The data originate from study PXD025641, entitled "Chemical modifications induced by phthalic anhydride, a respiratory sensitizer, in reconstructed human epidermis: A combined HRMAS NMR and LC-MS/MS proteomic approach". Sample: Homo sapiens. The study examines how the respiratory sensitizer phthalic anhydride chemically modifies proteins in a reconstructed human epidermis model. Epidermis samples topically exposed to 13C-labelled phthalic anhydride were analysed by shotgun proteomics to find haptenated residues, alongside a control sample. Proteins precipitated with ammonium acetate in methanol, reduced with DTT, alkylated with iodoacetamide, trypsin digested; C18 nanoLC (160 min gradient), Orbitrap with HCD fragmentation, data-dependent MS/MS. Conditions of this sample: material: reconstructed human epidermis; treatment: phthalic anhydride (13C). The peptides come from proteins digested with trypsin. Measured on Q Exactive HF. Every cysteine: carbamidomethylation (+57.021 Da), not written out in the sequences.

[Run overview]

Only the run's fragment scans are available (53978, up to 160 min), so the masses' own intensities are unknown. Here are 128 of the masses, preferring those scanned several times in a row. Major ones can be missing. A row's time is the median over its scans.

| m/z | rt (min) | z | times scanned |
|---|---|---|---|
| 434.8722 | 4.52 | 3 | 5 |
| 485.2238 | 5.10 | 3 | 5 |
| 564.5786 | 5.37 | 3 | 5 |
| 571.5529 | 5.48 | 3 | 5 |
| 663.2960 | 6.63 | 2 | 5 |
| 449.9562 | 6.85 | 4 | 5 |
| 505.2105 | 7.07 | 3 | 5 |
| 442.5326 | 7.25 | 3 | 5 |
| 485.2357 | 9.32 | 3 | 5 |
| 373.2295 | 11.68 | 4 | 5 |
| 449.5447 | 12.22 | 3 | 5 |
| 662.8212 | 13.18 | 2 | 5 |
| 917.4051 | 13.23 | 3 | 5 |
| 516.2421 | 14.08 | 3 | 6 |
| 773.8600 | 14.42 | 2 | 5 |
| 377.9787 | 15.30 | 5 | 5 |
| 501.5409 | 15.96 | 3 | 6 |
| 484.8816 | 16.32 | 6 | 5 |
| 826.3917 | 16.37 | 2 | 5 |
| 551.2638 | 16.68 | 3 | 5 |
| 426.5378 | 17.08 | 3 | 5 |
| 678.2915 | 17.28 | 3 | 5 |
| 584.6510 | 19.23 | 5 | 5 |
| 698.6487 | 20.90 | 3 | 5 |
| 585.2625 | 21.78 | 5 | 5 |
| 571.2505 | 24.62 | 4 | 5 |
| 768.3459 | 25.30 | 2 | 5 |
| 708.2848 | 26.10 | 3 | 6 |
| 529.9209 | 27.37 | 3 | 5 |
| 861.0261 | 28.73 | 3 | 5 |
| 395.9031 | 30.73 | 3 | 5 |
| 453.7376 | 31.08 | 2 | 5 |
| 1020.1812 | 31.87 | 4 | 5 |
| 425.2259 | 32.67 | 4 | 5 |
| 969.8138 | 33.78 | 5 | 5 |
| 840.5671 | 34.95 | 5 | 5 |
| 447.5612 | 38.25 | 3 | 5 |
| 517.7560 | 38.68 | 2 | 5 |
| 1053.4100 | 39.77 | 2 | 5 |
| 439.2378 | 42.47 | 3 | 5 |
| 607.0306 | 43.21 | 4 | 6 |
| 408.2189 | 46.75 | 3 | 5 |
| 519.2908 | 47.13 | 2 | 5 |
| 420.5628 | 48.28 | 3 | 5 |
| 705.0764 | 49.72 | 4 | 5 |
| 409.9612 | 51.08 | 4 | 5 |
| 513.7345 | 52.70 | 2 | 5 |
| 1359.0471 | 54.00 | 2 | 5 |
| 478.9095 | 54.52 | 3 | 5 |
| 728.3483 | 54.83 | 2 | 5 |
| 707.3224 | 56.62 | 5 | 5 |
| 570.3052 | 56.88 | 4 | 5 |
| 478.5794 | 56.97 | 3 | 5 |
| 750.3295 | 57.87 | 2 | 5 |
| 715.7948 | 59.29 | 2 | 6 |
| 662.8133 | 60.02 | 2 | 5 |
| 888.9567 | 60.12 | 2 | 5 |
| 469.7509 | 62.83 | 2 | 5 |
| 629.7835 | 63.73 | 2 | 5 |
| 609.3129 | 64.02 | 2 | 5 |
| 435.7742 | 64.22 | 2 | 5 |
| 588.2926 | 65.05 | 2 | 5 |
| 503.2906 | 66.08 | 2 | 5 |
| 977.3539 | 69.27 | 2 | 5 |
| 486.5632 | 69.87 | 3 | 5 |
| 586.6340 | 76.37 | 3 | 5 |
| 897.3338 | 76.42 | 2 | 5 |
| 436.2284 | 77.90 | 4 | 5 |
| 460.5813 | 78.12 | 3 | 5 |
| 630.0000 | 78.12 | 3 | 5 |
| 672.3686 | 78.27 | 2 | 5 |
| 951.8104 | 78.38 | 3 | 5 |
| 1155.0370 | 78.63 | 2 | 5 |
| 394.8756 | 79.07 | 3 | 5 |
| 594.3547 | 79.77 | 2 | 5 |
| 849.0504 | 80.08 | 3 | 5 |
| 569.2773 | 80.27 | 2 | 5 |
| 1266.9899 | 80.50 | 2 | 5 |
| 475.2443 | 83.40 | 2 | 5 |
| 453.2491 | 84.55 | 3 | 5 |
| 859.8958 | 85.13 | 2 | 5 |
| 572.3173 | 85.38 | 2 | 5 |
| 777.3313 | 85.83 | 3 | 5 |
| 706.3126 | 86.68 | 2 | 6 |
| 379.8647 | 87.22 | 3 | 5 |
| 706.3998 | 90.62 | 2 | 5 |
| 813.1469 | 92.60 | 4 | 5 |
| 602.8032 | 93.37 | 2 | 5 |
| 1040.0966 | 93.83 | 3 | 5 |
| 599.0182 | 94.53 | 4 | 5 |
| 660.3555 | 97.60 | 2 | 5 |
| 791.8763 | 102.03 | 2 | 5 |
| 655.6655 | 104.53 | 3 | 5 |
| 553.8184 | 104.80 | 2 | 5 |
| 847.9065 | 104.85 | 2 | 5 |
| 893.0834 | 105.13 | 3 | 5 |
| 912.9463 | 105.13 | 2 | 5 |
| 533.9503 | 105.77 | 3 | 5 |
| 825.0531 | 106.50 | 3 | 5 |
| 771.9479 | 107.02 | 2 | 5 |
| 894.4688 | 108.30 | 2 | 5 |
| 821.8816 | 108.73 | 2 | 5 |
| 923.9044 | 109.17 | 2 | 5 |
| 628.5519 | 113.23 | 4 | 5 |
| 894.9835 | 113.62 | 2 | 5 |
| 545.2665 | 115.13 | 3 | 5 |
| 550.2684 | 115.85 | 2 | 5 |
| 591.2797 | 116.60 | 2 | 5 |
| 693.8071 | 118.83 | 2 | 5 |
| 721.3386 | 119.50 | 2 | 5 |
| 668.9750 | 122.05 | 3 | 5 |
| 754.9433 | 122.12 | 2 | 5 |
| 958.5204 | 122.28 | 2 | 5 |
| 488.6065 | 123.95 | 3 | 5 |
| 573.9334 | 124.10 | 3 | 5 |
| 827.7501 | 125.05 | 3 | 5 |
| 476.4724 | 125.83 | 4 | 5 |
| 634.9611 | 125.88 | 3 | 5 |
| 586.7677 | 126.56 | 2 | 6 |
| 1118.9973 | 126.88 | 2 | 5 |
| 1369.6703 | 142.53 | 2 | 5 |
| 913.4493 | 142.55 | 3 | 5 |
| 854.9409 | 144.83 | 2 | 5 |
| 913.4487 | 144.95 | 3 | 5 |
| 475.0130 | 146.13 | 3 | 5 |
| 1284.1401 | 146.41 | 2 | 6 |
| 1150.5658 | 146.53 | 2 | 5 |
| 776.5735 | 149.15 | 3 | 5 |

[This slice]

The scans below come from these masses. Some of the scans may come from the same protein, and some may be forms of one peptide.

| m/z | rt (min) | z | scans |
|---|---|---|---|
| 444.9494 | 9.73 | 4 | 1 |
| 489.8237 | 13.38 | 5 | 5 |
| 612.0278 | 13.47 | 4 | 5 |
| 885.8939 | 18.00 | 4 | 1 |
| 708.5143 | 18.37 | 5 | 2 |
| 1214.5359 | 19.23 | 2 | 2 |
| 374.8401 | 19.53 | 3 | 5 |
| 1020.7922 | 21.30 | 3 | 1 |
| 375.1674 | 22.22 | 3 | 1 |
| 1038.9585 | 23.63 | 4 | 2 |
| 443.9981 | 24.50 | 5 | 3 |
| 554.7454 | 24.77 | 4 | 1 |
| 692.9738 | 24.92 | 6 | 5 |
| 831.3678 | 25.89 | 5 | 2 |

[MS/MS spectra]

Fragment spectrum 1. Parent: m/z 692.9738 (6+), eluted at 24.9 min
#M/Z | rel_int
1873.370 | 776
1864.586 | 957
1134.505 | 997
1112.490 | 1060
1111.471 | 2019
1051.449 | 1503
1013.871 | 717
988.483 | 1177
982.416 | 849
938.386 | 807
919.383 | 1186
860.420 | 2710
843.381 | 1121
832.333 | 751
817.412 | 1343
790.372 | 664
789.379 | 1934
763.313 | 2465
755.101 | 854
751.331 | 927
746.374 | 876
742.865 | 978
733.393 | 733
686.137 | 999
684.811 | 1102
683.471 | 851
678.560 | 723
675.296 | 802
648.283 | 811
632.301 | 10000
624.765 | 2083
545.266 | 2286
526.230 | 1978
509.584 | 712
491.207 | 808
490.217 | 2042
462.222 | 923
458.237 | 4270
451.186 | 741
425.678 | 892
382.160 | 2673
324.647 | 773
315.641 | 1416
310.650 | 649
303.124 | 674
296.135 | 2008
ID: ASHGHSADSSRQSGTHHTESSSHGQAVSSHEQ[Deamidated]ARSSPGER picked at isotope +1 - uncertain; alternatively ASHGHSADSSRQSGTHHTESSSHGQAVSSHEQARSSPGER picked at isotope +2 - outside chance; alternatively ASHGHSADSSRQ[Deamidated]SGTHHTESSSHGQAVSSHEQARSSPGER picked at isotope +1 - outside chance; alternatively ASHGHSADSSRQSGTHHTESSSHGQ[Deamidated]AVSSHEQARSSPGER picked at isotope +1 - outside chance
Deamidation and a 13C precursor both add about 1 Da.
Source protein: Filaggrin (FLG, P20930), if the peptide is right
What each peak is for the leading candidate: [(632.301, "y6"), (458.237, "y4"), (382.160, "b8(2+)"), (763.313, "b8"), (545.266, "y5"), (490.217, "b5"), (296.135, "b3"), (315.641, "b7-H2O(2+)"), (988.483, "y9"), (462.222, "a5"), (425.678, "b9(2+)"), (648.283, "b7"), (324.647, "b7(2+)"), (832.333, "b9-H2O")]

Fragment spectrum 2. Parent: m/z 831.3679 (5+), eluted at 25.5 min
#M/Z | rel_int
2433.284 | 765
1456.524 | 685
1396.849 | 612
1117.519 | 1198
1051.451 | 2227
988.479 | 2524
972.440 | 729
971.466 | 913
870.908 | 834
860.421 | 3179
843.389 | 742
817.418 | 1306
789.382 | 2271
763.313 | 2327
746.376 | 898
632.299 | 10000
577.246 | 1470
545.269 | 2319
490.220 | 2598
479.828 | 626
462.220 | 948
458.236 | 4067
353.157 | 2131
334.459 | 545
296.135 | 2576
ID: ASHGHSADSSRQSGTHHTESSSHGQAVSSHEQ[Deamidated]ARSSPGER picked at isotope +1 - favoured
Source protein: Filaggrin (FLG, P20930), if the peptide is right
What each peak is: [(632.299, "y6"), (458.236, "y4"), (490.220, "b5"), (296.135, "b3"), (988.479, "y9"), (763.313, "b8"), (545.269, "y5"), (353.157, "b4"), (577.246, "b6"), (1117.519, "y10"), (462.220, "a5")]

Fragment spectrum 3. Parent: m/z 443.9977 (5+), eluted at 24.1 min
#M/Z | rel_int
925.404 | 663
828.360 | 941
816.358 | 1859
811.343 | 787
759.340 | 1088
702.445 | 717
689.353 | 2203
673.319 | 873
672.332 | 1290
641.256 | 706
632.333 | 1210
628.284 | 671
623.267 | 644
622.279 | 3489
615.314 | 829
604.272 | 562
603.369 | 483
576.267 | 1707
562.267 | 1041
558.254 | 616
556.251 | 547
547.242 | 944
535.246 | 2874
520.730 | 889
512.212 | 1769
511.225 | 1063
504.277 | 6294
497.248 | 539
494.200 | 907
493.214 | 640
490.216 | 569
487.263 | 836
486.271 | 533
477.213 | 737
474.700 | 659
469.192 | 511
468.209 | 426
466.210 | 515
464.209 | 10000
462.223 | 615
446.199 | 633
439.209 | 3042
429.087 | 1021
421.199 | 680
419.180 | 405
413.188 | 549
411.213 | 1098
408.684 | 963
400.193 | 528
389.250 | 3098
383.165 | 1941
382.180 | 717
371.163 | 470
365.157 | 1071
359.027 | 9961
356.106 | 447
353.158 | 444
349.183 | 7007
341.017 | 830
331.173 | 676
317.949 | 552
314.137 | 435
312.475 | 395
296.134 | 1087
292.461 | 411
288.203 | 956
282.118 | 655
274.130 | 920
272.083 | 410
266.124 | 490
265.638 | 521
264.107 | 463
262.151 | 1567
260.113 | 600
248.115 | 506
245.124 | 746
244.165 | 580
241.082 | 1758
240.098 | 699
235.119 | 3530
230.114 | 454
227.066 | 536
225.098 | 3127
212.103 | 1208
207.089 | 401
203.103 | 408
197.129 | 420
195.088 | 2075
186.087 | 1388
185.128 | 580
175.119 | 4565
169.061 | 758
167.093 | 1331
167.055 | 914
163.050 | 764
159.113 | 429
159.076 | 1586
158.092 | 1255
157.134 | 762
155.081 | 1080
ID: HPGFHQ[Deamidated]EDRASHGHSADSSR - favoured; alternatively HPGFHQEDRASHGHSADSSR picked at isotope +1 - outside chance
Deamidation and a 13C precursor both add about 1 Da.
Source protein: Filaggrin (FLG, P20930)
What each peak is for the leading candidate: [(464.209, "y4"), (349.183, "y3"), (175.119, "y1"), (235.119, "b2"), (622.279, "y6"), (225.098, "internal SH"), (439.209, "b4"), (535.246, "y5"), (195.088, "internal HG"), (816.358, "y8"), (512.212, "y10-NH3(2+)"), (576.267, "b5"), (159.076, "internal AS"), (262.151, "y2"), (167.093, "internal HG-CO"), (158.092, "y1-NH3"), (411.213, "a4"), (759.340, "y7"), (296.134, "internal ASH"), (155.081, "internal PG"), (408.684, "y8(2+)"), (547.242, "y11-H2O(2+)"), (274.130, "b3-H2O"), (520.730, "y10(2+)"), (245.124, "y2-NH3"), (477.213, "y9(2+)"), (421.199, "b4-H2O"), (331.173, "y3-H2O"), (282.118, "internal SHG"), (623.267, "b17(3+)"), (446.199, "y4-H2O"), (558.254, "b5-H2O"), (604.272, "y6-H2O"), (556.251, "y11(2+)"), (371.163, "y11(3+)"), (264.107, "internal SHG-H2O"), (353.158, "b6(2+)"), (468.209, "y9-H2O(2+)"), (419.180, "internal SHGH"), (207.089, "internal SH-H2O")]

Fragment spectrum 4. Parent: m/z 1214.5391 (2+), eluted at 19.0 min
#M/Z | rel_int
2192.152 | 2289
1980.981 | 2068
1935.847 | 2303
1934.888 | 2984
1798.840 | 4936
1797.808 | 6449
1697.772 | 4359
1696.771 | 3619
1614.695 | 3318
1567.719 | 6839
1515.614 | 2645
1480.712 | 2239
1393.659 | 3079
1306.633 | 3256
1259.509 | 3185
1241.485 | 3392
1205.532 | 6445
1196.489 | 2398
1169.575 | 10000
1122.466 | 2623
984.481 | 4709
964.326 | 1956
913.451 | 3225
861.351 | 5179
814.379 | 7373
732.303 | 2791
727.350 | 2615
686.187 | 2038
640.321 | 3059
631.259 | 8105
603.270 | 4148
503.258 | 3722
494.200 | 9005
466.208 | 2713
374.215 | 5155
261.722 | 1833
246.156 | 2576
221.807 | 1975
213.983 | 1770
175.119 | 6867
ID: [Gln->pyro-Glu]-QSGTHHTESSSHGQAVSSHEQAR - secure
Source protein: Filaggrin (FLG, P20930)
What each peak is: [(1169.575, "y11"), (494.200, "b5"), (631.259, "b6"), (814.379, "y7"), (175.119, "y1"), (1567.719, "y15"), (1797.808, "y17"), (1205.532, "precursor-H2O(2+)"), (861.351, "b8"), (374.215, "y3"), (984.481, "y9"), (1697.772, "y16+i"), (503.258, "y4"), (1696.771, "y16"), (1241.485, "b12-H2O"), (1614.695, "b16"), (1306.633, "y12"), (913.451, "y8"), (1259.509, "b12"), (1393.659, "y13"), (640.321, "y5"), (1934.888, "y18"), (732.303, "b7"), (466.208, "a5"), (1515.614, "b15"), (1122.466, "b11"), (727.350, "y6"), (246.156, "y2"), (1480.712, "y14")]

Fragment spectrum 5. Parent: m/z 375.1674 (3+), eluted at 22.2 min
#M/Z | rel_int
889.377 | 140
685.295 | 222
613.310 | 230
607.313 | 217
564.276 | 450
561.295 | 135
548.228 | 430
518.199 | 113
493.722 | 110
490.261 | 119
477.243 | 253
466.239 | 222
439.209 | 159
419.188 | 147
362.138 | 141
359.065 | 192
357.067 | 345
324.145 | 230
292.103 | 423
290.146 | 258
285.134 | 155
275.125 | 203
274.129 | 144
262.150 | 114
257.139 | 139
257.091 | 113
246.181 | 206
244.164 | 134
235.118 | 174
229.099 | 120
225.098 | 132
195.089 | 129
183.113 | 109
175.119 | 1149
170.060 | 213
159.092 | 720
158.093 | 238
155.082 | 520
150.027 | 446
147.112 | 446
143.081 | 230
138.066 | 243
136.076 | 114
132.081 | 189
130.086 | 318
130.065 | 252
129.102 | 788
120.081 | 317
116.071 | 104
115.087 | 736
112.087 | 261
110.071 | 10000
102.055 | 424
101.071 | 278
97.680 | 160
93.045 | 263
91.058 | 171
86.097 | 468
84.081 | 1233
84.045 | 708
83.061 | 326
ID: HPGFHQ[Deamidated]EDR - probable
Source protein: Filaggrin (FLG, P20930)
What each peak is: [(110.071, "imm H"), (175.119, "y1"), (84.045, "imm E-H2O"), (155.082, "internal PG"), (548.228, "y4"), (102.055, "imm E"), (120.081, "imm F"), (112.087, "imm R-NH3"), (290.146, "y2"), (158.093, "y1-NH3"), (685.295, "y5"), (235.118, "b2"), (439.209, "b4"), (285.134, "internal FH"), (419.188, "y3"), (274.129, "b3-H2O"), (889.377, "y7"), (257.139, "internal FH-CO"), (493.722, "y8(2+)")]

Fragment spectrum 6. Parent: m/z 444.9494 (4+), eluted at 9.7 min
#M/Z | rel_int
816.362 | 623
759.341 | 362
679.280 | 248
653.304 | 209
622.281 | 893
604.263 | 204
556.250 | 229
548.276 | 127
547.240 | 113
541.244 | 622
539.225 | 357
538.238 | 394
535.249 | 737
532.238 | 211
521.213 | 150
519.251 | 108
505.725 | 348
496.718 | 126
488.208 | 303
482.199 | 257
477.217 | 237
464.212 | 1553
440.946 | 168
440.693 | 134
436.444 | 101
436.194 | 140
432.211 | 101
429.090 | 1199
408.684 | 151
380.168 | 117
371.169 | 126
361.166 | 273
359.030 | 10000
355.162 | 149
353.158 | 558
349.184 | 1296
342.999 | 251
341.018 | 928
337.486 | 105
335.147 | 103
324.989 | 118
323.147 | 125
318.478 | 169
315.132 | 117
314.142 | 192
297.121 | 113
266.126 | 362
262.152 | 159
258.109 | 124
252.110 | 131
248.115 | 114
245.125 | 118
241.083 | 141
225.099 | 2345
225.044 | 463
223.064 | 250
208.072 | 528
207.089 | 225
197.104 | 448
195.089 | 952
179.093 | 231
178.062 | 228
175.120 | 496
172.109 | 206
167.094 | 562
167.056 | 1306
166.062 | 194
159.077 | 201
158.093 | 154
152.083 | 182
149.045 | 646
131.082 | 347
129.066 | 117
ID: HQEDRASHGHSADSSR - secure
Source protein: Filaggrin (FLG, P20930)
What each peak is: [(464.212, "y4"), (349.184, "y3"), (622.281, "y6"), (535.249, "y5"), (816.362, "y8"), (353.158, "internal ASHG"), (175.120, "y1"), (266.126, "b2"), (759.341, "y7"), (477.217, "y9(2+)"), (556.250, "y11(2+)"), (318.478, "y9(3+)"), (440.946, "precursor-NH3(4+)+i"), (262.152, "y2"), (158.093, "y1-NH3"), (408.684, "y8(2+)"), (440.693, "precursor-NH3(4+)"), (371.169, "y11(3+)"), (245.125, "y2-NH3"), (248.115, "b2-H2O"), (547.240, "y15(3+)")]

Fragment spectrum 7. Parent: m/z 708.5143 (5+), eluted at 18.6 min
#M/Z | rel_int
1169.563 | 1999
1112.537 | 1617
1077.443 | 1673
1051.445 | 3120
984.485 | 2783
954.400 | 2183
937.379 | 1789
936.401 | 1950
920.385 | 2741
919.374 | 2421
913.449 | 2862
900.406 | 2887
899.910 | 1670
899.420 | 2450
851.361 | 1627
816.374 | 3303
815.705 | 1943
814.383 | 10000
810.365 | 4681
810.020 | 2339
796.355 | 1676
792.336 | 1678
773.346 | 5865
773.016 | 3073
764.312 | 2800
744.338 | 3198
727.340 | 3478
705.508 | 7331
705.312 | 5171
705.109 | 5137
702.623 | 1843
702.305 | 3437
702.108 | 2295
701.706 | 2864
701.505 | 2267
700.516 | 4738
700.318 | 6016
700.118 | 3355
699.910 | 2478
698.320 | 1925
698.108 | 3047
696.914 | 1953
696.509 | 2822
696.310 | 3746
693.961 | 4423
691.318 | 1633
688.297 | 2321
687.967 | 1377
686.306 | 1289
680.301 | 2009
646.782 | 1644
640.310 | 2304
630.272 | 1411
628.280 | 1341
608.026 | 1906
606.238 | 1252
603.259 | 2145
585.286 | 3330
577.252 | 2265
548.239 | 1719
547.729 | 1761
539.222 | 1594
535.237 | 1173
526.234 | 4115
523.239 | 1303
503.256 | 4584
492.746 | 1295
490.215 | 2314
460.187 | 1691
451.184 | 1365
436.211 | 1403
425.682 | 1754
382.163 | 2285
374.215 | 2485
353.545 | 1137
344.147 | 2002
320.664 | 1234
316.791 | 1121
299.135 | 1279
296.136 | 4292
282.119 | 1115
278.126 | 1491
ID: ASHGHSADSSRQSGTHHTESSSHGQAVSSHEQAR picked at isotope +1 - uncertain; alternatively ASHGHSADSSRQ[Deamidated]SGTHHTESSSHGQAVSSHEQAR - uncertain
Deamidation and a 13C precursor both add about 1 Da.
Source protein: Filaggrin (FLG, P20930)
What each peak is for the leading candidate: [(814.383, "y7"), (773.346, "y22(3+)+i"), (503.256, "y4"), (296.136, "b3"), (727.340, "y6"), (585.286, "y11(2+)"), (773.016, "y22(3+)"), (913.449, "y8"), (984.485, "y9"), (920.385, "b10-H2O+i"), (374.215, "y3"), (899.420, "y17(2+)"), (919.374, "b10-H2O"), (490.215, "b5"), (640.310, "y5"), (382.163, "b8(2+)"), (577.252, "b6"), (1169.563, "y11"), (815.705, "y23(3+)"), (937.379, "b10"), (425.682, "b9(2+)"), (460.187, "b10-H2O(2+)"), (796.355, "y7-H2O"), (691.318, "y19(3+)"), (1112.537, "y10"), (278.126, "b3-H2O"), (630.272, "b7-H2O"), (436.211, "y12(3+)"), (523.239, "y15(3+)"), (492.746, "y9(2+)"), (320.664, "y5(2+)"), (535.237, "b16(3+)"), (282.119, "internal SHG")]

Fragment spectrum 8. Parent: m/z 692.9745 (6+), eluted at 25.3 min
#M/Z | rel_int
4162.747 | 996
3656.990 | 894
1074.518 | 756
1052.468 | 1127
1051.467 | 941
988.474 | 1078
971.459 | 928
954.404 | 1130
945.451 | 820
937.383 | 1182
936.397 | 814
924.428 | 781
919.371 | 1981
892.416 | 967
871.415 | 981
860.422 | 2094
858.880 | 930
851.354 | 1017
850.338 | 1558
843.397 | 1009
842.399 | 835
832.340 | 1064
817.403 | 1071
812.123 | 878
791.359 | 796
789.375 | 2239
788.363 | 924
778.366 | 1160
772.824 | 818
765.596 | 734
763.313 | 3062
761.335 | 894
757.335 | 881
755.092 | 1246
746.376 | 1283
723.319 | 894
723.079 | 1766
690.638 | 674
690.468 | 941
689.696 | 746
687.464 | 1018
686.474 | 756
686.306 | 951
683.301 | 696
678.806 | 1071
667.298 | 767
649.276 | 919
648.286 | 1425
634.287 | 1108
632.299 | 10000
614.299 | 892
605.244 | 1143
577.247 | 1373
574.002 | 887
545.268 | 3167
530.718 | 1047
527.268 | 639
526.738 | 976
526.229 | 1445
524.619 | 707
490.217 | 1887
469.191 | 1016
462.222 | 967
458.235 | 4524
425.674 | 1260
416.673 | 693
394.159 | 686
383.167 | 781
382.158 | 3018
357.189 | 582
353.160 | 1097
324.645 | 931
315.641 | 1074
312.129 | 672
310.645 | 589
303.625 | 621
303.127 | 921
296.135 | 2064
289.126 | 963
ID: ASHGHSADSSRQSGTHHTESSSHGQAVSSHEQ[Deamidated]ARSSPGER picked at isotope +1 - favoured; alternatively ASHGHSADSSRQSGTHHTESSSHGQ[Deamidated]AVSSHEQARSSPGER picked at isotope +1 - outside chance
Source protein: Filaggrin (FLG, P20930)
What each peak is for the leading candidate: [(632.299, "y6"), (458.235, "y4"), (545.268, "y5"), (763.313, "b8"), (382.158, "b8(2+)"), (296.135, "b3"), (919.371, "b10-H2O"), (490.217, "b5"), (850.338, "b9"), (648.286, "b7"), (577.247, "b6"), (425.674, "b9(2+)"), (937.383, "b10"), (353.160, "b4"), (988.474, "y9"), (315.641, "b7-H2O(2+)"), (832.340, "b9-H2O"), (469.191, "b10(2+)"), (843.397, "y8-NH3+i"), (462.222, "a5"), (892.416, "y17(2+)"), (289.126, "b6(2+)"), (324.645, "b7(2+)"), (971.459, "y9-NH3"), (614.299, "y6-H2O"), (842.399, "y8-NH3"), (791.359, "y15-NH3(2+)"), (383.167, "internal SGTH"), (683.301, "b14(2+)"), (416.673, "b9-H2O(2+)"), (312.129, "internal SSH"), (527.268, "y5-H2O"), (357.189, "internal Q[Deamidated]AR")]

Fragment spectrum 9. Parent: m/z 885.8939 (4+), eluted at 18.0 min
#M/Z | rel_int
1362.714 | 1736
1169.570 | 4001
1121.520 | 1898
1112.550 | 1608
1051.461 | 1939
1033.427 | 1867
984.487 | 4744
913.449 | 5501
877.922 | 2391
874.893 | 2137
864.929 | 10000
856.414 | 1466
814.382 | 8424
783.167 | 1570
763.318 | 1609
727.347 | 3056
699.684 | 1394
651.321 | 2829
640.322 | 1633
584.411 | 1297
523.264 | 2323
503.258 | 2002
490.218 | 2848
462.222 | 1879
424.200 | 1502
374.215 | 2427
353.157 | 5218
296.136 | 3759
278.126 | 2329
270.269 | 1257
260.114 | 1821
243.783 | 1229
ID: ASHGHSADSSRQSGTHHTESSSHGQAVSSHEQAR picked at isotope +3 - uncertain; alternatively ASHGHSADSSRQ[Deamidated]SGTHHTESSSHGQAVSSHEQAR picked at isotope +2 - outside chance
Deamidation and a 13C precursor both add about 1 Da.
Source protein: Filaggrin (FLG, P20930)
What each peak is for the leading candidate: [(814.382, "y7"), (913.449, "y8"), (353.157, "b4"), (984.487, "y9"), (1169.570, "y11"), (296.136, "b3"), (727.347, "y6"), (490.218, "b5"), (374.215, "y3"), (278.126, "b3-H2O"), (503.258, "y4"), (462.222, "a5"), (640.322, "y5"), (763.318, "b8"), (1112.550, "y10")]

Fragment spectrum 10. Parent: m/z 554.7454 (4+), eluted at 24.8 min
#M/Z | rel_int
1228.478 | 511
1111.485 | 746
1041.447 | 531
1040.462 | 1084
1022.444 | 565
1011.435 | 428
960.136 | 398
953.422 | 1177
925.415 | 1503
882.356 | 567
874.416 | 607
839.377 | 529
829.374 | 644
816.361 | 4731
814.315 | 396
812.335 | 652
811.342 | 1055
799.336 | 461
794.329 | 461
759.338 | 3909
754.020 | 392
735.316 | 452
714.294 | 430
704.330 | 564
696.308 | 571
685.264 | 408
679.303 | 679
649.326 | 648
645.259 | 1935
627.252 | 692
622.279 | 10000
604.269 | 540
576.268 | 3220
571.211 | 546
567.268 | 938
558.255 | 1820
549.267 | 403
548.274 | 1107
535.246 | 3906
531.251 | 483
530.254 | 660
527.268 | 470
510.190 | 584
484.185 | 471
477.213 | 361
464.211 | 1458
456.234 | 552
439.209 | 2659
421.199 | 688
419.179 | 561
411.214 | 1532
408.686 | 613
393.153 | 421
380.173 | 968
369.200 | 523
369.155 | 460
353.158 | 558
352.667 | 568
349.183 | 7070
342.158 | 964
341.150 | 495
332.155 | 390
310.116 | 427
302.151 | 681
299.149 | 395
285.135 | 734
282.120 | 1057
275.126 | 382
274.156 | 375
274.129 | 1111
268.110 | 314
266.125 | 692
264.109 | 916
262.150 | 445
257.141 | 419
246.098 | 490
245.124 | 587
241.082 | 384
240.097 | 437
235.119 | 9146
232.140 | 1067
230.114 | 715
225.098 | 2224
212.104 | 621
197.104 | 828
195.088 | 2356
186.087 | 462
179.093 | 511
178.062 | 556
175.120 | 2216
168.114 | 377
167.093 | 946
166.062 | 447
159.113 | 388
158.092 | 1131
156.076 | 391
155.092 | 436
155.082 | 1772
ID: HPGFHQEDRASHGHSADSSR picked at isotope +1 - uncertain; alternatively HPGFHQ[Deamidated]EDRASHGHSADSSR - uncertain
Deamidation and a 13C precursor both add about 1 Da.
Source protein: Filaggrin (FLG, P20930)
What each peak is for the leading candidate: [(622.279, "y6"), (235.119, "b2"), (349.183, "y3"), (816.361, "y8"), (759.338, "y7"), (535.246, "y5"), (576.268, "b5"), (439.209, "b4"), (195.088, "internal HG"), (225.098, "internal SH"), (175.120, "y1"), (558.255, "b5-H2O"), (155.082, "internal PG"), (411.214, "a4"), (464.211, "y4"), (953.422, "y9"), (158.092, "y1-NH3"), (274.129, "b3-H2O"), (548.274, "a5"), (282.120, "internal SHG"), (380.173, "y7(2+)"), (342.158, "internal GFH"), (167.093, "internal HG-CO"), (567.268, "internal PGFHQ"), (264.109, "internal SHG-H2O"), (197.104, "internal SH-CO"), (1111.485, "y11"), (285.135, "internal FH"), (266.125, "internal HQ"), (421.199, "b4-H2O"), (302.151, "internal PGF"), (408.686, "y8(2+)"), (245.124, "y2-NH3"), (510.190, "internal HQED"), (696.308, "internal PGFHQE"), (352.667, "b6(2+)"), (1022.444, "y10-H2O"), (704.330, "b6"), (419.179, "internal SHGH"), (353.158, "internal ASHG"), (604.269, "y6-H2O"), (799.336, "y8-NH3"), (262.150, "y2"), (257.141, "internal FH-CO"), (332.155, "y3-NH3"), (477.213, "y9(2+)")]

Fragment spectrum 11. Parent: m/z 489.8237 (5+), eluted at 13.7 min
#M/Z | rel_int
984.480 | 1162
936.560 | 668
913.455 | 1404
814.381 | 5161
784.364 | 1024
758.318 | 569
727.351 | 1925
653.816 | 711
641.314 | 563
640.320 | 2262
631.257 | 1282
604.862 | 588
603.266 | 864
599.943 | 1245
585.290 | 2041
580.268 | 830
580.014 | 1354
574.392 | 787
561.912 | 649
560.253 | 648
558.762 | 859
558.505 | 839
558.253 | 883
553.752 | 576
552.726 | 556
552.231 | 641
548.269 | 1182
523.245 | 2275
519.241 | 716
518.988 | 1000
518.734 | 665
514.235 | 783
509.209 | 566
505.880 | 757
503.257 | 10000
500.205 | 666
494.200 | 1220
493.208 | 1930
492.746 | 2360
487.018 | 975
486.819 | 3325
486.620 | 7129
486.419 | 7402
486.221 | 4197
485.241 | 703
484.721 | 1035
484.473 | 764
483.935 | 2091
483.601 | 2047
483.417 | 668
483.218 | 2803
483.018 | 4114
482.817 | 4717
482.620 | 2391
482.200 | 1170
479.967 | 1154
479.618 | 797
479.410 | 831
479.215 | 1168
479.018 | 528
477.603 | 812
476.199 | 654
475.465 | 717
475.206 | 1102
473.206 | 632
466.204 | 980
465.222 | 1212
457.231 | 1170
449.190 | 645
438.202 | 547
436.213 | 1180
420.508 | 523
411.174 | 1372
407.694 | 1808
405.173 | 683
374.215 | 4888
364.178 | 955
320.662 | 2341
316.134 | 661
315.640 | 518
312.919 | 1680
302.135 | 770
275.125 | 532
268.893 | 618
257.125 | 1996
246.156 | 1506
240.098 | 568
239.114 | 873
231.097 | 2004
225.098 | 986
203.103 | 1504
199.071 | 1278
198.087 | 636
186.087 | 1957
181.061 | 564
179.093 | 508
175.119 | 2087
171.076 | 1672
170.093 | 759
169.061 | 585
Compared with scan 4, the neutral mass is about 17.02 Da heavier. Recurring here: scan 4's y2, y3, y4, y5, y6, y7, y8 and y9.
ID: QSGTHHTESSSHGQAVSSHEQAR - secure
Source protein: Filaggrin (FLG, P20930)
What each peak is: [(503.257, "y4"), (486.419, "precursor-NH3(5+)"), (486.620, "precursor-NH3(5+)+i"), (814.381, "y7"), (374.215, "y3"), (486.221, "precursor-H2O(5+)"), (486.819, "precursor-NH3(5+)+2i"), (492.746, "y9(2+)"), (320.662, "y5(2+)"), (523.245, "y15(3+)"), (640.320, "y5"), (175.119, "y1"), (585.290, "y11(2+)"), (231.097, "internal TE"), (257.125, "internal GQA"), (186.087, "internal GQ"), (727.351, "y6"), (407.694, "y7(2+)"), (246.156, "y2"), (203.103, "internal TE-CO"), (913.455, "y8"), (631.257, "b6-NH3"), (199.071, "b2-NH3"), (599.943, "y17(3+)"), (494.200, "b5-NH3"), (465.222, "y13(3+)"), (436.213, "y12(3+)"), (457.231, "y8(2+)"), (482.200, "internal SHEQ"), (984.480, "y9"), (784.364, "y15(2+)"), (225.098, "internal SH"), (466.204, "internal HEQA"), (487.018, "precursor-NH3(5+)+3i"), (364.178, "y6(2+)"), (239.114, "internal TH"), (653.816, "y12(2+)"), (316.134, "b6-NH3(2+)"), (198.087, "b2-H2O"), (758.318, "b15-NH3(2+)"), (275.125, "internal HH"), (315.640, "b6-H2O(2+)")]

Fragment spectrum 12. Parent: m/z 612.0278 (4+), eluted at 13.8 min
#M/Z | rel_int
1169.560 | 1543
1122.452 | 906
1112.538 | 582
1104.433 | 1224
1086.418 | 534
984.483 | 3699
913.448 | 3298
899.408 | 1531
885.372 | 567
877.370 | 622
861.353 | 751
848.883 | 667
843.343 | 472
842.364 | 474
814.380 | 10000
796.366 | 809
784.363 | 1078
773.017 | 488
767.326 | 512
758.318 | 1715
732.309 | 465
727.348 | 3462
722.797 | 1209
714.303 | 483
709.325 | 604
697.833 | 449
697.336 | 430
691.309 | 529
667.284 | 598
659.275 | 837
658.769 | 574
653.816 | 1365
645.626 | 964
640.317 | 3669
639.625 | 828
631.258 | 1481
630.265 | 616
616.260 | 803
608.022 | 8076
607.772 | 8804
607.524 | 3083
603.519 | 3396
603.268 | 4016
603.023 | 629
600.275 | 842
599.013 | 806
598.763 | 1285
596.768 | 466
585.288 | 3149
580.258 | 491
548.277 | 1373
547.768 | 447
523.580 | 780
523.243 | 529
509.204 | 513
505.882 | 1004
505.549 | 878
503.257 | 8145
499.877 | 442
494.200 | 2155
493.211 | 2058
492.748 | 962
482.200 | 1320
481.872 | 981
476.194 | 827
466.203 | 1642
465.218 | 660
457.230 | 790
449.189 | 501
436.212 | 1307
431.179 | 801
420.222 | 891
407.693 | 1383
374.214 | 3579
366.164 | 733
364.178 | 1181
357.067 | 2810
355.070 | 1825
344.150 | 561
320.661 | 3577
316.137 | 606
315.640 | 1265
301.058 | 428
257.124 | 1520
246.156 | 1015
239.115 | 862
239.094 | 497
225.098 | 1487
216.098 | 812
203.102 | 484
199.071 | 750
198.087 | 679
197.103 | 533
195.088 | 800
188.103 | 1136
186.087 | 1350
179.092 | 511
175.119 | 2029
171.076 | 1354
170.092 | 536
Same neutral mass as scan 11, at another charge and at about the same time. Recurring here: scan 11's y9, y9(2+), y11(2+), y12(2+), y12(3+), y13(3+), y15(2+) and y15(3+).
ID: QSGTHHTESSSHGQAVSSHEQAR - secure
Source protein: Filaggrin (FLG, P20930)
What each peak is: [(814.380, "y7"), (607.772, "precursor-NH3(4+)"), (503.257, "y4"), (608.022, "precursor-NH3(4+)+i"), (984.483, "y9"), (640.317, "y5"), (374.214, "y3"), (320.661, "y5(2+)"), (727.348, "y6"), (913.448, "y8"), (585.288, "y11(2+)"), (607.524, "precursor-H2O(4+)"), (494.200, "b5-NH3"), (493.211, "b5-H2O"), (175.119, "y1"), (758.318, "b15-NH3(2+)"), (466.203, "internal HEQA"), (1169.560, "y11"), (899.408, "y17(2+)"), (257.124, "internal GQA"), (225.098, "internal SH"), (631.258, "b6-NH3"), (407.693, "y7(2+)"), (653.816, "y12(2+)"), (186.087, "internal GQ"), (482.200, "internal SHEQ"), (436.212, "y12(3+)"), (315.640, "b6-H2O(2+)"), (722.797, "b14-NH3(2+)"), (364.178, "y6(2+)"), (188.103, "a2"), (784.363, "y15(2+)"), (246.156, "y2"), (645.626, "y18(3+)"), (492.748, "y9(2+)"), (1122.452, "b11-NH3"), (239.115, "internal TH"), (659.275, "b13-NH3(2+)+i"), (216.098, "b2"), (796.366, "y7-H2O"), (431.179, "b8-NH3(2+)"), (195.088, "internal HG"), (457.230, "y8(2+)"), (523.580, "y15(3+)+i"), (861.353, "b8-NH3"), (199.071, "b2-NH3"), (366.164, "b7-H2O(2+)"), (198.087, "b2-H2O"), (848.883, "y16(2+)"), (465.218, "y13(3+)"), (316.137, "b6-NH3(2+)"), (667.284, "b13(2+)"), (1112.538, "y10"), (658.769, "b13-NH3(2+)"), (197.103, "internal SH-CO"), (523.243, "y15(3+)"), (773.017, "y22(3+)"), (732.309, "b7-NH3"), (697.833, "y13(2+)+i"), (547.768, "y10-H2O(2+)"), (697.336, "y13(2+)")]

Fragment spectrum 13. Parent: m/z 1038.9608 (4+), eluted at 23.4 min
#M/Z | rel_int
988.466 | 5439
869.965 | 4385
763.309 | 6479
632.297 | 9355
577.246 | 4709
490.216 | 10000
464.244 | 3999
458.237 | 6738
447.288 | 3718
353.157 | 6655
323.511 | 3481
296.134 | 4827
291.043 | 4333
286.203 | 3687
ID: ASHGHSADSSRQSGTHHTESSSHGQAVSSHEQARSSPGER picked at isotope +2 - outside chance; alternatively ASHGHSADSSRQSGTHHTESSSHGQAVSSHEQ[Deamidated]ARSSPGER picked at isotope +1 - outside chance; alternatively ASHGHSADSSRQSGTHHTESSSHGQ[Deamidated]AVSSHEQARSSPGER picked at isotope +1 - outside chance; alternatively ASHGHSADSSRQ[Deamidated]SGTHHTESSSHGQAVSSHEQARSSPGER picked at isotope +1 - outside chance
Deamidation and a 13C precursor both add about 1 Da.
Source protein: Filaggrin (FLG, P20930), if the peptide is right
What each peak is for the leading candidate: [(490.216, "b5"), (632.297, "y6"), (458.237, "y4"), (353.157, "b4"), (763.309, "b8"), (296.134, "b3"), (577.246, "b6")]

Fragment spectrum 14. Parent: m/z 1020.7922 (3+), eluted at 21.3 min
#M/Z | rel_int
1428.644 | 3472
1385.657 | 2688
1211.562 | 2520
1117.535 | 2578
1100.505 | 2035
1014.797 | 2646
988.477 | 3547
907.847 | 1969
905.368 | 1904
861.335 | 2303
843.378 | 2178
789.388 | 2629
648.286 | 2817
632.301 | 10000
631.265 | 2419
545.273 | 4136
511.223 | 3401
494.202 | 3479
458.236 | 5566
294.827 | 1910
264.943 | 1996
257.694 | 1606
ID: QSGTHHTESSSHGQAVSSHEQ[Deamidated]ARSSPGER picked at isotope +1 - uncertain; alternatively QSGTHHTESSSHGQAVSSHEQARSSPGER picked at isotope +2 - outside chance; alternatively QSGTHHTESSSHGQ[Deamidated]AVSSHEQARSSPGER picked at isotope +1 - outside chance; alternatively Q[Deamidated]SGTHHTESSSHGQAVSSHEQARSSPGER picked at isotope +1 - outside chance
Deamidation and a 13C precursor both add about 1 Da.
Source protein: Filaggrin (FLG, P20930)
What each peak is for the leading candidate: [(632.301, "y6"), (458.236, "y4"), (545.273, "y5"), (988.477, "y9"), (494.202, "b5-NH3"), (1428.644, "y13"), (511.223, "b5"), (648.286, "b6"), (1014.797, "precursor-NH3(3+)"), (1117.535, "y10"), (631.265, "b6-NH3"), (861.335, "b8-NH3"), (1100.505, "y10-NH3")]

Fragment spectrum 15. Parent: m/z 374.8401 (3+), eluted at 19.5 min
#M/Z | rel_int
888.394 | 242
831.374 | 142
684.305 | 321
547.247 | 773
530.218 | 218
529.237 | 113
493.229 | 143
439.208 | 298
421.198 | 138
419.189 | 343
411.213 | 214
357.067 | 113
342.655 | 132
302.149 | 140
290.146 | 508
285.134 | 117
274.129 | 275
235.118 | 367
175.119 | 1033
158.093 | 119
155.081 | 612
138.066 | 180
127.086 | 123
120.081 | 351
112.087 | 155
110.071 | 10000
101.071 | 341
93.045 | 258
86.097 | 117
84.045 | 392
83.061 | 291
Relative to scan 5, this peptide measures about 0.98 Da lighter. Shared peaks include that scan's b2, b4, y1, y2 and y3. Moved by the same mass, divided by the ion's charge: that scan's y4 to 547.247, y5 to 684.305, y7 to 888.394, y8(2+) to 493.229.
ID: HPGFHQEDR - secure
Source protein: Filaggrin (FLG, P20930)
What each peak is: [(110.071, "imm H"), (175.119, "y1"), (547.247, "y4"), (155.081, "internal PG"), (290.146, "y2"), (84.045, "imm E-H2O"), (235.118, "b2"), (120.081, "imm F"), (419.189, "y3"), (101.071, "imm Q"), (684.305, "y5"), (439.208, "b4"), (274.129, "y4(2+)"), (888.394, "y7"), (530.218, "y4-NH3"), (411.213, "a4"), (112.087, "imm R-NH3"), (493.229, "y8(2+)"), (831.374, "y6"), (302.149, "internal PGF"), (421.198, "b4-H2O"), (342.655, "y5(2+)"), (127.086, "internal PG-CO"), (158.093, "y1-NH3"), (285.134, "internal FH"), (529.237, "y4-H2O")]

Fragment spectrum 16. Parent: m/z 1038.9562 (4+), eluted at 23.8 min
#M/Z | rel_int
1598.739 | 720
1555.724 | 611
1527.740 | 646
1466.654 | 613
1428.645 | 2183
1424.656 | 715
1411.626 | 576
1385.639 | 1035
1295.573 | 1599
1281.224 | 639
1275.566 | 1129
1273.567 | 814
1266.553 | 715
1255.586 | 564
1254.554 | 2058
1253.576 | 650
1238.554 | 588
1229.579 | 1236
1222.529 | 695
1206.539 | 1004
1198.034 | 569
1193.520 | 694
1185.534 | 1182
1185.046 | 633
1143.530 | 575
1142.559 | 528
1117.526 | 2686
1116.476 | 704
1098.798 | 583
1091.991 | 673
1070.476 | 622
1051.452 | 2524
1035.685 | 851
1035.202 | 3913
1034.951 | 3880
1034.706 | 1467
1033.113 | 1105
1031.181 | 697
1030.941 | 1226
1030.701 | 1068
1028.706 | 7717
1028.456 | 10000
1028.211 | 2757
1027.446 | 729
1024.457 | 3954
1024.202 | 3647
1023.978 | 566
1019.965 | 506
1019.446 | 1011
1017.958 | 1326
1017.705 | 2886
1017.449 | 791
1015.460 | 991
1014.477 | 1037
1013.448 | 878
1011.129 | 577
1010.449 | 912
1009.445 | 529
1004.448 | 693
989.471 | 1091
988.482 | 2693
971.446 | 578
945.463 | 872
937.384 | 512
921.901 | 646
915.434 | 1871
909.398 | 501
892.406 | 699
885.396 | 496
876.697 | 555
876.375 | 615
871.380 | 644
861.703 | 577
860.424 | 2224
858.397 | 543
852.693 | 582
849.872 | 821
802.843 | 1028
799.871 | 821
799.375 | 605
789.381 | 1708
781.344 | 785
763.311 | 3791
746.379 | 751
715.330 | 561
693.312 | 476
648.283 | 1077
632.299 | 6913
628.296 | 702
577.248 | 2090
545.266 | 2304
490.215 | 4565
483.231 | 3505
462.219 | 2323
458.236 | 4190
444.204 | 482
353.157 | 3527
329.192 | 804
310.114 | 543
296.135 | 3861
ID: ASHGHSADSSRQSGTHHTESSSHGQAVSSHEQ[Deamidated]ARSSPGER picked at isotope +1 - probable
Source protein: Filaggrin (FLG, P20930)
What each peak is: [(632.299, "y6"), (490.215, "b5"), (458.236, "y4"), (296.135, "b3"), (763.311, "b8"), (353.157, "b4"), (988.482, "y9"), (1117.526, "y10"), (462.219, "a5"), (545.266, "y5"), (1428.645, "y13"), (577.248, "b6"), (648.283, "b7"), (1206.539, "y23(2+)"), (799.871, "y15(2+)"), (1598.739, "y15"), (1266.553, "y24-NH3(2+)"), (1116.476, "b22(2+)"), (892.406, "y17(2+)"), (1466.654, "b15"), (971.446, "y9-NH3"), (1411.626, "y13-NH3"), (1198.034, "y23-NH3(2+)"), (937.384, "b10")]

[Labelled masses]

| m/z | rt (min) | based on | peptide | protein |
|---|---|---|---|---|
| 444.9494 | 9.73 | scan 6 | HQEDRASHGHSADSSR | FLG |
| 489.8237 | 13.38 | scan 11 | QSGTHHTESSSHGQAVSSHEQAR | FLG |
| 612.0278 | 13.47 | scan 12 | QSGTHHTESSSHGQAVSSHEQAR | FLG |
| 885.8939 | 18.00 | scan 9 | ASHGHSADSSRQSGTHHTESSSHGQAVSSHEQAR picked at isotope +3 (uncertain) | FLG |
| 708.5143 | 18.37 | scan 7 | ASHGHSADSSRQSGTHHTESSSHGQAVSSHEQAR picked at isotope +1 (uncertain) | FLG |
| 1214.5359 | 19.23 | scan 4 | [Gln->pyro-Glu]-QSGTHHTESSSHGQAVSSHEQAR | FLG |
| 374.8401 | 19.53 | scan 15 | HPGFHQEDR | FLG |
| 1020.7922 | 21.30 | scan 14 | QSGTHHTESSSHGQAVSSHEQ[Deamidated]ARSSPGER picked at isotope +1 (uncertain) | FLG |
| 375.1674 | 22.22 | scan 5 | HPGFHQ[Deamidated]EDR | FLG |
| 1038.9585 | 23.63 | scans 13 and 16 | ASHGHSADSSRQSGTHHTESSSHGQAVSSHEQ[Deamidated]ARSSPGER picked at isotope +1 | FLG |
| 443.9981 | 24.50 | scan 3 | HPGFHQ[Deamidated]EDRASHGHSADSSR (uncertain) | FLG |
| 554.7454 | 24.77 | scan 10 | HPGFHQEDRASHGHSADSSR picked at isotope +1 (uncertain) | FLG |
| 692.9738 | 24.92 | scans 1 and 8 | ASHGHSADSSRQSGTHHTESSSHGQAVSSHEQ[Deamidated]ARSSPGER picked at isotope +1 (uncertain) | FLG |
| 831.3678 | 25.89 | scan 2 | ASHGHSADSSRQSGTHHTESSSHGQAVSSHEQ[Deamidated]ARSSPGER picked at isotope +1 (uncertain) | FLG, if the peptide is right |

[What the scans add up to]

- Scans 3, 4, 5, 6, 7, 8, 9, 10, 11, 12, 14, 15 and 16: 7 peptides of Filaggrin (FLG, P20930). These scans cover residues 1308-1356 of its 4061 residues. Scans 1, 2 and 13 may belong here too.